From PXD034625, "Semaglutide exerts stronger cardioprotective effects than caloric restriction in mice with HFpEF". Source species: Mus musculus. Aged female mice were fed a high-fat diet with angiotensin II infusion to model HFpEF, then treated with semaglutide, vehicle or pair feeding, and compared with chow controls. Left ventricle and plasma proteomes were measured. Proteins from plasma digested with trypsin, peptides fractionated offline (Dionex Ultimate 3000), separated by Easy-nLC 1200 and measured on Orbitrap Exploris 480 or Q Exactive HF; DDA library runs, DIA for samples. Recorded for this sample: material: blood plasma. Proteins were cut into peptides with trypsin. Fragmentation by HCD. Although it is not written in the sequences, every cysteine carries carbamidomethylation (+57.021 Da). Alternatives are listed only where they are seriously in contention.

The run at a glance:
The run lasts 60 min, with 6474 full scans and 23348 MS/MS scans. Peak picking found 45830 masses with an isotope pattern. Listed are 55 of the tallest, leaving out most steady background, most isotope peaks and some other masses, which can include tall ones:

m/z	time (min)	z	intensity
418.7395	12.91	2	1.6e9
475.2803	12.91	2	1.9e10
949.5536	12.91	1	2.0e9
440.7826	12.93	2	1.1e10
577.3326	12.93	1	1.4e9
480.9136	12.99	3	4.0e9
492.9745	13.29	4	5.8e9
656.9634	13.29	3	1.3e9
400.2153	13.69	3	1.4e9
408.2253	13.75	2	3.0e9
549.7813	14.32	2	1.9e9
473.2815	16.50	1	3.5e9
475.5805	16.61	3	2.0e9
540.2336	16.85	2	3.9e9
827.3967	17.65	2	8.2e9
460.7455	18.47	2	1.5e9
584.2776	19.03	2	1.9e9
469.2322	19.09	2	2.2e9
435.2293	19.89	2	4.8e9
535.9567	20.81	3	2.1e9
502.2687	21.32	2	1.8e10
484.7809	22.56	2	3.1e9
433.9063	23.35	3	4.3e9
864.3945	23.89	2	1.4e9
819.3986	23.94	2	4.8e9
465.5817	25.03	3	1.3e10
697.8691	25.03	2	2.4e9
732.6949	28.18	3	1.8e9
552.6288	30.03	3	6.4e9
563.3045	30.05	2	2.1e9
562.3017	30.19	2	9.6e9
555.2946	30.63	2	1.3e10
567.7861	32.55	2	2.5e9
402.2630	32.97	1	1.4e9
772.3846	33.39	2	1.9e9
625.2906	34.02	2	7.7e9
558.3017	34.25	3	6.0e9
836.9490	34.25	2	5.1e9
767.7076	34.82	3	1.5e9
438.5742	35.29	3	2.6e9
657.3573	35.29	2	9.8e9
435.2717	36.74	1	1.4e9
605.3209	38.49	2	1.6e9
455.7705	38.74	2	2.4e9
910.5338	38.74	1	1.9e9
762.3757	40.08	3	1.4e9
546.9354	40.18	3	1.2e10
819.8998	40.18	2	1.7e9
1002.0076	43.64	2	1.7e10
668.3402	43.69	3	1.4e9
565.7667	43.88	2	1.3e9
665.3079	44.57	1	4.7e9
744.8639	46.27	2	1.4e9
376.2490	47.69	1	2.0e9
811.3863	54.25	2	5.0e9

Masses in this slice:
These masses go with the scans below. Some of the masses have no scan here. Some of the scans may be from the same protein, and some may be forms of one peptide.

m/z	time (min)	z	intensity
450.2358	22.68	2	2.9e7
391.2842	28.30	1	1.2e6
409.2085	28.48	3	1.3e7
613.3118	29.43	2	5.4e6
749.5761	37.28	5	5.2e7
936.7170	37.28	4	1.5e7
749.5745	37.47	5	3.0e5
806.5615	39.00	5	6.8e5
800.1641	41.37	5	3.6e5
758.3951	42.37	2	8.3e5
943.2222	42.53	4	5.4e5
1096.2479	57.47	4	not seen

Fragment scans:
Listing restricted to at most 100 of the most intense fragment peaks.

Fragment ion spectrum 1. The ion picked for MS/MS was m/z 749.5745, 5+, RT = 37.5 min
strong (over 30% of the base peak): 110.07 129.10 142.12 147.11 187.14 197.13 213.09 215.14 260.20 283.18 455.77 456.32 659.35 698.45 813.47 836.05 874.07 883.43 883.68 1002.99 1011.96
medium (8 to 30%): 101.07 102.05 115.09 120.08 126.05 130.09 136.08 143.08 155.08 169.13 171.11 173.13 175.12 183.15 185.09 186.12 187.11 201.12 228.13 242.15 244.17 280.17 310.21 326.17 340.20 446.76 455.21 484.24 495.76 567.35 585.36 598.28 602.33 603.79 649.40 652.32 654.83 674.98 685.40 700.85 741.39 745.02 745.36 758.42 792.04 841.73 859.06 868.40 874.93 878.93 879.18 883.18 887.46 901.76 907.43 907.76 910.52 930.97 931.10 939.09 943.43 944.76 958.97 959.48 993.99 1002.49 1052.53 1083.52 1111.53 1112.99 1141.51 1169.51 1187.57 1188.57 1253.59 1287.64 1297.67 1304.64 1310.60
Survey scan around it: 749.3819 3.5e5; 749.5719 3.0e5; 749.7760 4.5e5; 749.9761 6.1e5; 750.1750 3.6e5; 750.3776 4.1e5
Fragment assignments: 147.11 y1 +K, 260.20 y2 +L, 456.32 y4 +PV, 585.36 y5 +E, 698.45 y6 +L, 813.47 y7 +D, 910.52 y8 +P, 455.77 y8(2+), 1297.67 y12, 1111.53 y20(2+), 215.14 b2 +IT, 907.43 b25(3+), 129.10 y1-18, 130.09 y1-17, 567.35 y5-18, 446.76 y8-18(2+), 197.13 b2-18, 187.14 a2, 283.18 int. PGK, 310.21 int. PIV, 326.17 int. PDL, 340.20 int. PGKG, 455.21 int. PDLE, 484.24 int. PISAD, 598.28 int. PISADN, 102.05 imm(E), 110.07 imm(H), 136.08 imm(Y), 907.76 b25(3+) M+1
Top candidate: ITPGKGPIVTEEYHCASCVHPISADNPDLEPVLK
Confidence in the match: high, 90%

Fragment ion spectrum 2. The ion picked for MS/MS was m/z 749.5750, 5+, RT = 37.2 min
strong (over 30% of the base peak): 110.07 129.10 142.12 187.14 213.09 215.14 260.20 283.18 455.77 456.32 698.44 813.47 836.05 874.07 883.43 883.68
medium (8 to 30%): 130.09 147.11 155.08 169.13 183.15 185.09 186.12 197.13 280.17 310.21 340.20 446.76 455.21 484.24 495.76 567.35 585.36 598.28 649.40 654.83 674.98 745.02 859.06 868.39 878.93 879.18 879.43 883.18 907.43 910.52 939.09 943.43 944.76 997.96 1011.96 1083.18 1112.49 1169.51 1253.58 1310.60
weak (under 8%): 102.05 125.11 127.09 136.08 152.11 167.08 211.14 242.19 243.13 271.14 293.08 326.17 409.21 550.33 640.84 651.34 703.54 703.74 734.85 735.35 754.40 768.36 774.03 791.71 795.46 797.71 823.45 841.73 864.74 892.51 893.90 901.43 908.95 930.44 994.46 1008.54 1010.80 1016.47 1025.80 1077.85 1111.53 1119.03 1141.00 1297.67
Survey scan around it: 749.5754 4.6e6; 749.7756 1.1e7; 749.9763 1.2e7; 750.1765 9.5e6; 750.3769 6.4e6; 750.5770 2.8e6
Same precursor as scan 1 and at about the same time. The peaks in common include that scan's y4, y5, y6, y7, y8, y8(2+), y12 and y20(2+).
Fragment assignments: 147.11 y1 +K, 260.20 y2 +L, 456.32 y4 +PV, 585.36 y5 +E, 698.44 y6 +L, 813.47 y7 +D, 910.52 y8 +P, 455.77 y8(2+), 1297.67 y12, 754.40 y14(2+) +PI, 1111.53 y20(2+), 1083.18 y29(3+), 215.14 b2 +IT, 1119.03 b20(2+), 907.43 b25(3+), 129.10 y1-18, 130.09 y1-17, 242.19 y2-18, 567.35 y5-18, 795.46 y7-18, 892.51 y8-18, 446.76 y8-18(2+), 197.13 b2-18, 187.14 a2, 127.09 int. PG-28, 155.08 int. PG, 183.15 int. PI-28, 185.09 int. PD-28, 186.12 int. GK, 211.14 int. PI, 213.09 int. PD, 243.13 int. LE, 283.18 int. PGK, 310.21 int. PIV, 326.17 int. PDL, 340.20 int. PGKG, 455.21 int. PDLE, 484.24 int. PISAD, 550.33 int. PGKGPI, 598.28 int. PISADN, 651.34 int. PDLEPV, 102.05 imm(E), 110.07 imm(H), 136.08 imm(Y)
Top candidate: ITPGKGPIVTEEYHCASCVHPISADNPDLEPVLK
Confidence in the match: high, 90%

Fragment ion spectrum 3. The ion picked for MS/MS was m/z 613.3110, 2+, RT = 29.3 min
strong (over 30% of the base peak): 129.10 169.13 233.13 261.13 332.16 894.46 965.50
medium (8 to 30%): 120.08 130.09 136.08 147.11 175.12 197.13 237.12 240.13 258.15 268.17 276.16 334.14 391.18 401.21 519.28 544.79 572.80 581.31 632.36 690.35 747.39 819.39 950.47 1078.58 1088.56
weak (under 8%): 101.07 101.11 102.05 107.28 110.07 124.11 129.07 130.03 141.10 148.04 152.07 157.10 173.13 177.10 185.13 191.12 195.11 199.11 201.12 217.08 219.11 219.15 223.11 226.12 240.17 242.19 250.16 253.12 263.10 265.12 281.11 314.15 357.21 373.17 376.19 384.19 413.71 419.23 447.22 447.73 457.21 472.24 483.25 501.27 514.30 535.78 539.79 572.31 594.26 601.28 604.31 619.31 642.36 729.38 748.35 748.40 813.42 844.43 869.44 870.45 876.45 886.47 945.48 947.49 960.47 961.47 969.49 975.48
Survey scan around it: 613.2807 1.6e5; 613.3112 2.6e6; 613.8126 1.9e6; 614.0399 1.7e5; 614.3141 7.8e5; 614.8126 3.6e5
Fragment assignments: 147.11 y1 +K, 276.16 y2 +E, 391.18 y3 +D, 519.28 y4 +K, 632.36 y5 +L, 747.39 y6 +D, 894.46 y7 +F, 447.73 y7(2+), 965.50 y8 +A, 483.25 y8(2+), 1078.58 y9 +L, 539.79 y9(2+), 261.13 b2 +M[Oxidation]L, 332.16 b3 +A, 594.26 b5 +FD, 950.47 b8 +LKD, 129.10 y1-18, 130.09 y1-17, 258.15 y2-18, 373.17 y3-18, 501.27 y4-18, 729.38 y6-18, 876.45 y7-18, 947.49 y8-18, 197.13 b2-64, 268.17 b3-64, 314.15 b3-18, 886.47 b8-64, 233.13 a2, 581.31 precursor-64(2+), 604.31 precursor-18(2+), 185.13 int. LA, 191.12 int. AF-28, 219.11 int. AF, 242.19 int. LK, 263.10 int. FD, 334.14 int. AFD, 357.21 int. DLK, 376.19 int. FDL, 447.22 int. LAFD, 472.24 int. DLKD, 101.11 imm(K), 102.05 imm(E), 120.08 imm(F)
Top candidate: M[Oxidation]LAFDLKDEK
Confidence in the match: very high, 99%

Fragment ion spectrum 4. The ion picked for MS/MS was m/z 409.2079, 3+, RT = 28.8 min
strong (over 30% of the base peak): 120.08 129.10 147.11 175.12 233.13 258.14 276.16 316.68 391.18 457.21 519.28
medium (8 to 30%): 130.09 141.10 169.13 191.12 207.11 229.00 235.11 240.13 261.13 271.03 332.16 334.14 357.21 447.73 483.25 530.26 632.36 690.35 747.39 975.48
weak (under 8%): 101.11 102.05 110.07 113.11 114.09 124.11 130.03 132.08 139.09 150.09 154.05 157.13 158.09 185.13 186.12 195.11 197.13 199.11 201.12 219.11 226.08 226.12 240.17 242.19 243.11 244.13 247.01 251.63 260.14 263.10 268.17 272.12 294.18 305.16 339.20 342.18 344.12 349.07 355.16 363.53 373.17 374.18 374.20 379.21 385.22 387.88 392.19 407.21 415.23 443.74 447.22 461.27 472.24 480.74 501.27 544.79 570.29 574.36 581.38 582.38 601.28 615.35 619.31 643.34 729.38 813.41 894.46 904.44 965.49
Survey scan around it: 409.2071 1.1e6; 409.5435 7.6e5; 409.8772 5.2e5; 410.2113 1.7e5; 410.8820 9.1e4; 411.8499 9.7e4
Same neutral mass as scan 3, in a different charge state and at about the same time. The peaks in common include scan 3's y3, y4, y5, y6, y7, y7(2+), y8 and y8(2+).
Fragment assignments: 147.11 y1 +K, 276.16 y2 +E, 391.18 y3 +D, 519.28 y4 +K, 260.14 y4(2+), 632.36 y5 +L, 316.68 y5(2+), 747.39 y6 +D, 374.20 y6(2+), 894.46 y7 +F, 447.73 y7(2+), 965.49 y8 +A, 483.25 y8(2+), 261.13 b2 +M[Oxidation]L, 332.16 b3 +A, 129.10 y1-18, 130.09 y1-17, 258.14 y2-18, 373.17 y3-18, 501.27 y4-18, 251.63 y4-17(2+), 729.38 y6-18, 197.13 b2-64, 268.17 b3-64, 415.23 b4-64, 530.26 b5-64, 643.34 b6-64, 233.13 a2, 387.88 precursor-64(3+), 157.13 int. LA-28, 185.13 int. LA, 191.12 int. AF-28, 219.11 int. AF, 235.11 int. FD-28, 242.19 int. LK, 244.13 int. KD, 263.10 int. FD, 334.14 int. AFD, 357.21 int. DLK, 447.22 int. LAFD, 472.24 int. DLKD, 101.11 imm(K), 102.05 imm(E), 120.08 imm(F)
Top candidate: M[Oxidation]LAFDLKDEK
Confidence in the match: very high, 99%

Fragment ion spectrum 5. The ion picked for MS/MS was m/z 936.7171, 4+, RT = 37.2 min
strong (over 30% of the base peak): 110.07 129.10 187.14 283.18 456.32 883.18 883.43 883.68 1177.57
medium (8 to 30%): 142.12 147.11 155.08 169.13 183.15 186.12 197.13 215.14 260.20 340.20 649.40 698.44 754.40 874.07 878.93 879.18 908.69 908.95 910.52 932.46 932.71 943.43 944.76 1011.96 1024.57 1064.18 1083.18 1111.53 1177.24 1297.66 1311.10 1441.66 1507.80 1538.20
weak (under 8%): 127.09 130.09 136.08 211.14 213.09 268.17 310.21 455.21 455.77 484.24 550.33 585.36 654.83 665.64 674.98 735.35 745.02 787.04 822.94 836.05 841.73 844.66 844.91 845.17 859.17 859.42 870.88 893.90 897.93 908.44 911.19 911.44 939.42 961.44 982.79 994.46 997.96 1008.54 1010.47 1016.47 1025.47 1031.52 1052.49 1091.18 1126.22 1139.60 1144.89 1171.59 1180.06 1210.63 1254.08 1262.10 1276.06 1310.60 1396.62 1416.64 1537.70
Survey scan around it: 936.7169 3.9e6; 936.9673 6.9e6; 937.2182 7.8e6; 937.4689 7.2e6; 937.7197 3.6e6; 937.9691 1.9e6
Same neutral mass as scan 2, in a different charge state and at about the same time. The peaks in common include that scan's y5, y6, y8, y8(2+), y12, y14(2+), y20(2+) and y29(3+).
Fragment assignments: 147.11 y1 +K, 260.20 y2 +L, 456.32 y4 +PV, 585.36 y5 +E, 698.44 y6 +L, 910.52 y8 +PD, 455.77 y8(2+), 1024.57 y9 +N, 1139.60 y10 +D, 1210.63 y11 +A, 1297.66 y12 +S, 1507.80 y14 +PI, 754.40 y14(2+), 822.94 y15(2+) +H, 1031.52 y19(2+), 1111.53 y20(2+) +C, 1180.06 y21(2+) +H, 787.04 y21(3+), 1064.18 y28(3+), 1083.18 y29(3+) +G, 1144.89 y31(3+) +GK, 1177.24 y32(3+) +P, 883.18 y32(4+), 908.44 y33(4+) +T, 215.14 b2 +IT, 129.10 y1-18, 130.09 y1-17, 197.13 b2-18, 187.14 a2, 932.46 precursor-17(4+), 268.17 int. GPI, 283.18 int. PGK, 310.21 int. PIV, 340.20 int. PGKG, 455.21 int. PDLE, 484.24 int. PISAD, 550.33 int. PGKGPI, 110.07 imm(H), 136.08 imm(Y), 883.43 y32(4+) M+1, 883.68 y32(4+) M+2, 908.69 y33(4+) M+1, 908.95 y33(4+) M+2, 932.71 precursor-17(4+) M+1, 1177.57 y32(3+) M+1
Top candidate: ITPGKGPIVTEEYHCASCVHPISADNPDLEPVLK
Confidence in the match: very high, 99%

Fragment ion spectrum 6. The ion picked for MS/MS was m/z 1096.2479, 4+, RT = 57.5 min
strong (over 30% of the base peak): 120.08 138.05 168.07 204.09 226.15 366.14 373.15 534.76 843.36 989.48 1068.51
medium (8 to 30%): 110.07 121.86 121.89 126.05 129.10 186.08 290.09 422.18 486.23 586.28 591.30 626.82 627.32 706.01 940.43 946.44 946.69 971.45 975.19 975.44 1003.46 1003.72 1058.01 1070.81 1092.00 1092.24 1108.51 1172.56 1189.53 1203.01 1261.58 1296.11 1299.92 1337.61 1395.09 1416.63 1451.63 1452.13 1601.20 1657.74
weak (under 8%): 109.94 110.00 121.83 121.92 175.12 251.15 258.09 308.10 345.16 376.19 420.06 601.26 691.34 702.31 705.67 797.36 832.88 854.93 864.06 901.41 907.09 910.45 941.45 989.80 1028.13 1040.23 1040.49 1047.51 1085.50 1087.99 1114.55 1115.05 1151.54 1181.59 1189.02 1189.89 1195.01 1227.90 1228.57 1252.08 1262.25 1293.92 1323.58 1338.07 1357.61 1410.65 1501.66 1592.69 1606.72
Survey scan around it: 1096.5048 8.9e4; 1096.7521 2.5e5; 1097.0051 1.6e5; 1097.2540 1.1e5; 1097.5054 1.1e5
Fragment assignments: 175.12 y1 +R, 586.28 y5, 843.36 y7 +PC, 422.18 y7(2+), 971.45 y8 +K, 1068.51 y9 +P, 534.76 y9(2+), 1181.59 y10 +L, 591.30 y10(2+), 626.82 y11(2+) +A, 691.34 y12(2+) +E, 854.93 y15(2+) +DLV, 989.48 y18(2+) +PGD, 1058.01 y19(2+) +H, 705.67 y19(3+), 1114.55 y20(2+) +L, 1252.08 y22(2+) +CD, 864.06 y23(3+) +S, 1070.81 y28(3+), 1108.51 y29(3+) +I, 373.15 b4, 486.23 b5 +L, 601.26 b6 +D, 702.31 b7 +T, 1172.56 b11, 1416.63 b13 +ED, 832.88 b15(2+) +FT, 1203.01 b21(2+), 1395.09 b25(2+), 1451.63 b26(2+) +L, 1601.20 b29(2+) +VEA, 1657.74 b30(2+) +L, 1592.69 b29-17(2+), 345.16 a4, 1092.00 precursor-17(4+), 226.15 int. PK, 251.15 int. LH, 258.09 int. PC, 376.19 int. FLD, 110.07 imm(H), 120.08 imm(F), 627.32 y11(2+) M+1, 706.01 y19(3+) M+1, 1092.24 precursor-17(4+) M+1, 1115.05 y20(2+) M+1, 1452.13 b26(2+) M+1
Top candidate: GN[Ammonia-loss]AFLDTDNKIEDFTQSCDLHPGDDLVEALPKPCPGCPR
Confidence in the match: moderate, 70%
Alternative assignments: something unlisted - very low, 30%

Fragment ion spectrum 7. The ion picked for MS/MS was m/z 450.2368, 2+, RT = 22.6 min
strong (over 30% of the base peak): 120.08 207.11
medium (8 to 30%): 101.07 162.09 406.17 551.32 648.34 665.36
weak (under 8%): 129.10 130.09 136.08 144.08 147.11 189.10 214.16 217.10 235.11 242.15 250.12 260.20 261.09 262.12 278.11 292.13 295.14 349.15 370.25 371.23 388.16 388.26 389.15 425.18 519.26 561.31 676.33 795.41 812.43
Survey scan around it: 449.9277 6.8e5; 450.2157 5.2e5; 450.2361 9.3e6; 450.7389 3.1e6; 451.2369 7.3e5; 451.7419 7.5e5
Fragment assignments: 147.11 y1 +K, 260.20 y2 +I, 388.26 y3 +Q, 551.32 y4 +Y, 665.36 y5 +N, 812.43 y6 +F, 235.11 b2 +SF, 349.15 b3 +N, 129.10 y1-18, 130.09 y1-17, 370.25 y3-18, 371.23 y3-17, 648.34 y5-17, 795.41 y6-17, 217.10 b2-18, 207.11 a2, 214.16 int. QI-28, 242.15 int. QI, 250.12 int. NY-28, 262.12 int. FN, 278.11 int. NY, 292.13 int. YQ, 406.17 int. NYQ, 425.18 int. FNY, 519.26 int. NYQI, 101.07 imm(Q), 120.08 imm(F), 136.08 imm(Y)
Top candidate: SFNYQIK
Confidence in the match: very high, 99%

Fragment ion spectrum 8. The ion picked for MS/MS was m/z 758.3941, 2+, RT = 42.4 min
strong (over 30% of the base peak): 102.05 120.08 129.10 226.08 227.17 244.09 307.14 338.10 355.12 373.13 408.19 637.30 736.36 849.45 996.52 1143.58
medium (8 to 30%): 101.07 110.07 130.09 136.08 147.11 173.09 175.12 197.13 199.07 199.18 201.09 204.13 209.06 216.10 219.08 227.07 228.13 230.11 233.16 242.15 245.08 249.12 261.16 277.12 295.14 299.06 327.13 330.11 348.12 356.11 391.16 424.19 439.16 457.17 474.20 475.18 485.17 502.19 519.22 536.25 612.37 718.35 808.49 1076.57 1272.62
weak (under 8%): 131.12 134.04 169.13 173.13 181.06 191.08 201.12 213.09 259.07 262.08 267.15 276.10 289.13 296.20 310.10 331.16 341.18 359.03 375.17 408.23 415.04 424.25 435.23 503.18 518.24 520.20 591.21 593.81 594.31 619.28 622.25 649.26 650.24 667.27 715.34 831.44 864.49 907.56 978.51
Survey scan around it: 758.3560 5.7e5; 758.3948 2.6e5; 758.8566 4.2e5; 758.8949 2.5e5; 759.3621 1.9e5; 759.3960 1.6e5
Fragment assignments: 147.11 y1 +K, 307.14 y2 +C, 408.19 y3 +T, 536.25 y4 +Q, 637.30 y5 +T, 736.36 y6 +V, 849.45 y7 +I, 996.52 y8 +F, 1143.58 y9 +F, 244.09 b2 +EN, 129.10 y1-18, 130.09 y1-17, 289.13 y2-18, 391.16 y3-17, 518.24 y4-18, 519.22 y4-17, 619.28 y5-18, 718.35 y6-18, 831.44 y7-18, 978.51 y8-18, 226.08 b2-18, 227.07 b2-17, 102.05 a1, 216.10 a2, 173.13 int. VT-28, 201.12 int. VT, 230.11 int. TQ, 233.16 int. FI-28, 261.16 int. FI, 262.08 int. TC, 267.15 int. FF-28, 295.14 int. FF, 331.16 int. TQT, 408.23 int. FFI, 101.07 imm(Q), 120.08 imm(F)
Top candidate: ENKFFIVTQTCK with an M+1 precursor
Confidence in the match: high, 90%

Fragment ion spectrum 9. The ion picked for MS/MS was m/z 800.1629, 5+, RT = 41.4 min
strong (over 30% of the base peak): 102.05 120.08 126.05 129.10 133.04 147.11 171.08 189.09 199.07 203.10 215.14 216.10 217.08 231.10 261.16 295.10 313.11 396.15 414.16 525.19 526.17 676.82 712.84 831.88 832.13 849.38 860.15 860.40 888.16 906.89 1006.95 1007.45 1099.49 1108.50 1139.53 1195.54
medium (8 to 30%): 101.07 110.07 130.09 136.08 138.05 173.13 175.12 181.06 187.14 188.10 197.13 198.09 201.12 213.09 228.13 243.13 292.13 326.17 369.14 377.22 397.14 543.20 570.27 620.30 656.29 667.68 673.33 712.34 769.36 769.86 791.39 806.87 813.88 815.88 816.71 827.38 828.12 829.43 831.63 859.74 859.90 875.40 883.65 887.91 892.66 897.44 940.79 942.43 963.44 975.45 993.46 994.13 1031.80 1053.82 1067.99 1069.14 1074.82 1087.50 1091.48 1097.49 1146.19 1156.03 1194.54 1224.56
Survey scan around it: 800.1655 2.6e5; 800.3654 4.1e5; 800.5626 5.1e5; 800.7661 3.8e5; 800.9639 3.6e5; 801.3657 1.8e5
Fragment assignments: 147.11 y1 +K, 261.16 y2 +N, 673.33 y5 +PWE, 829.43 y6 +R, 1139.53 y8 +YM[Oxidation], 570.27 y8(2+), 676.82 y10(2+) +NV, 712.34 y11(2+) +A, 769.36 y12(2+) +N, 849.38 y13(2+) +C, 906.89 y14(2+) +D, 963.44 y15(2+) +L, 1006.95 y16(2+) +S, 1099.49 y18(2+) +GQ, 1156.03 y19(2+) +L, 1224.56 y20(2+) +H, 816.71 y20(3+), 993.46 y24(3+), 1031.80 y25(3+) +D, 1074.82 y26(3+) +E, 1108.50 y27(3+) +T, 1146.19 y28(3+) +L, 217.08 b2 +ES, 129.10 y1-18, 130.09 y1-17, 199.07 b2-18, 313.11 b3-18, 414.16 b4-18, 543.20 b5-18, 656.29 b6-18, 102.05 a1, 189.09 a2, 101.07 imm(Q), 110.07 imm(H), 133.04 imm(C(cam)), 136.08 imm(Y), 712.84 y11(2+) M+1, 769.86 y12(2+) M+1, 1007.45 y16(2+) M+1
Top candidate: ESNTELTEDCEIKHLGQSLDCNANVYM[Oxidation]RPWENK
Confidence in the match: very high, 99%

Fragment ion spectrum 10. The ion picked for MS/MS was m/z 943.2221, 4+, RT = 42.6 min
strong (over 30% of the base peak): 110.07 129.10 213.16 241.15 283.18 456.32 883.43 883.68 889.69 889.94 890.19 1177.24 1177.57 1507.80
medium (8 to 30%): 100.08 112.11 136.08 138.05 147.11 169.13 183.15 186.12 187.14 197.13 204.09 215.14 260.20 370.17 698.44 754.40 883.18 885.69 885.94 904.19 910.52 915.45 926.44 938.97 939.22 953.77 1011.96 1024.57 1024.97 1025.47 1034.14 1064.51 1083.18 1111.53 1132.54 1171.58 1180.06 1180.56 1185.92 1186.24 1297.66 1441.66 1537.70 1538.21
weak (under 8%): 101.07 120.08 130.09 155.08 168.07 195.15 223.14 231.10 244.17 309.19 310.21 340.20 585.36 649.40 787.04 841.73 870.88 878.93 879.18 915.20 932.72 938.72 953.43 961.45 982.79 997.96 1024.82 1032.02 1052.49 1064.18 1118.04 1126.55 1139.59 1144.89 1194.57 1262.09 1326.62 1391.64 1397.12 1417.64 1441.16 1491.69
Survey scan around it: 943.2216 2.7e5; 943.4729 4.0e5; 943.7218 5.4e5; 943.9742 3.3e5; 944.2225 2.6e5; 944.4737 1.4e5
Relative to scan 5, this peptide measures about 26.02 Da heavier. Shared peaks include scan 5's y20(2+), y21(2+), y21(3+), y28(3+), y29(3+), y31(3+), y32(3+) and y32(4+). Shifted by that mass: scan 5's b2 to 241.15.
Fragment assignments: 147.11 y1 +K, 260.20 y2 +L, 456.32 y4 +PV, 585.36 y5 +E, 698.44 y6 +L, 910.52 y8 +PD, 1024.57 y9 +N, 1139.59 y10 +D, 1297.66 y12 +SA, 1507.80 y14 +PI, 754.40 y14(2+), 1111.53 y20(2+), 1180.06 y21(2+) +H, 787.04 y21(3+), 1441.16 y25(2+), 1064.18 y28(3+) +PIV, 1083.18 y29(3+) +G, 1144.89 y31(3+) +GK, 1177.24 y32(3+) +P, 883.18 y32(4+), 241.15 b2 +[Delta:H(2)C(2)]-IT, 1180.56 b21(2+), 1024.82 b28(3+), 129.10 y1-18, 130.09 y1-17, 223.14 b2-18, 112.11 a1, 213.16 a2, 310.21 a3, 938.72 precursor-18(4+), 938.97 precursor-17(4+), 283.18 int. PGK, 340.20 int. PGKG, 110.07 imm(H), 136.08 imm(Y), 883.43 y32(4+) M+1, 883.68 y32(4+) M+2, 939.22 precursor-17(4+) M+1, 1064.51 y28(3+) M+1, 1177.57 y32(3+) M+1, 1441.66 y25(2+) M+1
Top candidate: [Delta:H(2)C(2)]-ITPGKGPIVTEEYHCASCVHPISADNPDLEPVLK
Confidence in the match: low, 60%
Alternative assignments: something unlisted - low, 40%

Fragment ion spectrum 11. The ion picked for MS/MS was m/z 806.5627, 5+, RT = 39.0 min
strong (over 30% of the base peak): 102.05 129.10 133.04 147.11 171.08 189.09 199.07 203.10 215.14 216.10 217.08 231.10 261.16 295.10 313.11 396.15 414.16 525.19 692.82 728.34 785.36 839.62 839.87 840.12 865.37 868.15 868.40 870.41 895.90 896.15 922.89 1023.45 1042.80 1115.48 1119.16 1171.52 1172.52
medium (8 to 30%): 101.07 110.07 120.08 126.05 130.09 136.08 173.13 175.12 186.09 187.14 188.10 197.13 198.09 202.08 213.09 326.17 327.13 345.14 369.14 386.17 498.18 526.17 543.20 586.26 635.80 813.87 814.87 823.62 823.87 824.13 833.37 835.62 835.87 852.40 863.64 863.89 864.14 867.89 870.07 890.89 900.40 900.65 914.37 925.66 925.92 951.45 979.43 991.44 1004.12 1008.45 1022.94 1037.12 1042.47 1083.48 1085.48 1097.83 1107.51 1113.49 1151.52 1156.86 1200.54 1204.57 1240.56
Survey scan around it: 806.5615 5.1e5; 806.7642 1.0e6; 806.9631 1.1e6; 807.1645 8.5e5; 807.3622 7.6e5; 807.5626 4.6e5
Relative to scan 9, the neutral mass is about 32.00 Da heavier. The peaks in common include scan 9's b2, y1 and y2. Moved by the same mass, divided by the ion's charge: that scan's y8 to 1171.52, y8(2+) to 586.26, y10(2+) to 692.82, y11(2+) to 728.34, y12(2+) to 785.36.
Fragment assignments: 147.11 y1 +K, 261.16 y2 +N, 1008.45 y7, 1171.52 y8 +Y, 586.26 y8(2+), 635.80 y9(2+) +V, 692.82 y10(2+) +N, 728.34 y11(2+) +A, 785.36 y12(2+) +N, 865.37 y13(2+) +C, 922.89 y14(2+) +D, 979.43 y15(2+) +L, 1022.94 y16(2+) +S, 1115.48 y18(2+) +GQ, 1240.56 y20(2+) +HL, 870.07 y21(3+) +K, 1004.12 y24(3+) +CEI, 1042.47 y25(3+) +D, 1085.48 y26(3+) +E, 1119.16 y27(3+) +T, 1156.86 y28(3+) +L, 217.08 b2 +ES, 900.40 b15(2+), 129.10 y1-18, 130.09 y1-17, 833.37 y13-64(2+), 890.89 y14-64(2+), 914.37 y14-17(2+), 1083.48 y18-64(2+), 199.07 b2-18, 313.11 b3-18, 414.16 b4-18, 543.20 b5-18, 102.05 a1, 189.09 a2, 327.13 int. NTE-18, 345.14 int. NTE, 101.07 imm(Q), 110.07 imm(H), 133.04 imm(C(cam)), 136.08 imm(Y), 870.41 y21(3+) M+1, 1023.45 y16(2+) M+1, 1042.80 y25(3+) M+1, 1172.52 y8 M+1
Top candidate: ESNTELTEDCEIKHLGQSLDCNANVYM[Oxidation]RPW[Dioxidation]ENK
Confidence in the match: moderate, 70%
Alternative assignments: ESNTELTEDCEIKHLGQSLDCNANVYMRP[Oxidation]W[Dioxidation]ENK - very low, 15%; something unlisted - very low, 15%

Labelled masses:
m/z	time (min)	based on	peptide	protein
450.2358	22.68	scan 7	SFNYQIK	Kng2
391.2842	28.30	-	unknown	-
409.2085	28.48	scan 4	M[Oxidation]LAFDLKDEK	Orm1 (or a close relative)
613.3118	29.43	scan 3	M[Oxidation]LAFDLKDEK	Orm1 (or a close relative)
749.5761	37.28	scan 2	ITPGKGPIVTEEYHCASCVHPISADNPDLEPVLK	Kng2
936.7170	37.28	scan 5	ITPGKGPIVTEEYHCASCVHPISADNPDLEPVLK	Kng2
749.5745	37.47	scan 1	ITPGKGPIVTEEYHCASCVHPISADNPDLEPVLK	Kng2
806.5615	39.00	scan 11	ESNTELTEDCEIKHLGQSLDCNANVYM[Oxidation]RPW[Dioxidation]ENK (site uncertain)	Kng2
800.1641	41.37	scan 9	ESNTELTEDCEIKHLGQSLDCNANVYM[Oxidation]RPWENK	Kng2
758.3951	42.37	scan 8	ENKFFIVTQTCK with an M+1 precursor	Kng2
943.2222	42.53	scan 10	[Delta:H(2)C(2)]-ITPGKGPIVTEEYHCASCVHPISADNPDLEPVLK (uncertain)	Kng2, if the peptide is right
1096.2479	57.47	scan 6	GN[Ammonia-loss]AFLDTDNKIEDFTQSCDLHPGDDLVEALPKPCPGCPR (uncertain)	Kng2, if the peptide is right

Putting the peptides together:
- Scans 1, 2, 5, 7, 8, 9 and 11: 4 peptides of HMW kininogen-II (Kng2, Q6S9I3). These scans cover residues 73-79, 115-160 and 330-362 of its 644 residues. Scans 6 and 10 may belong here too.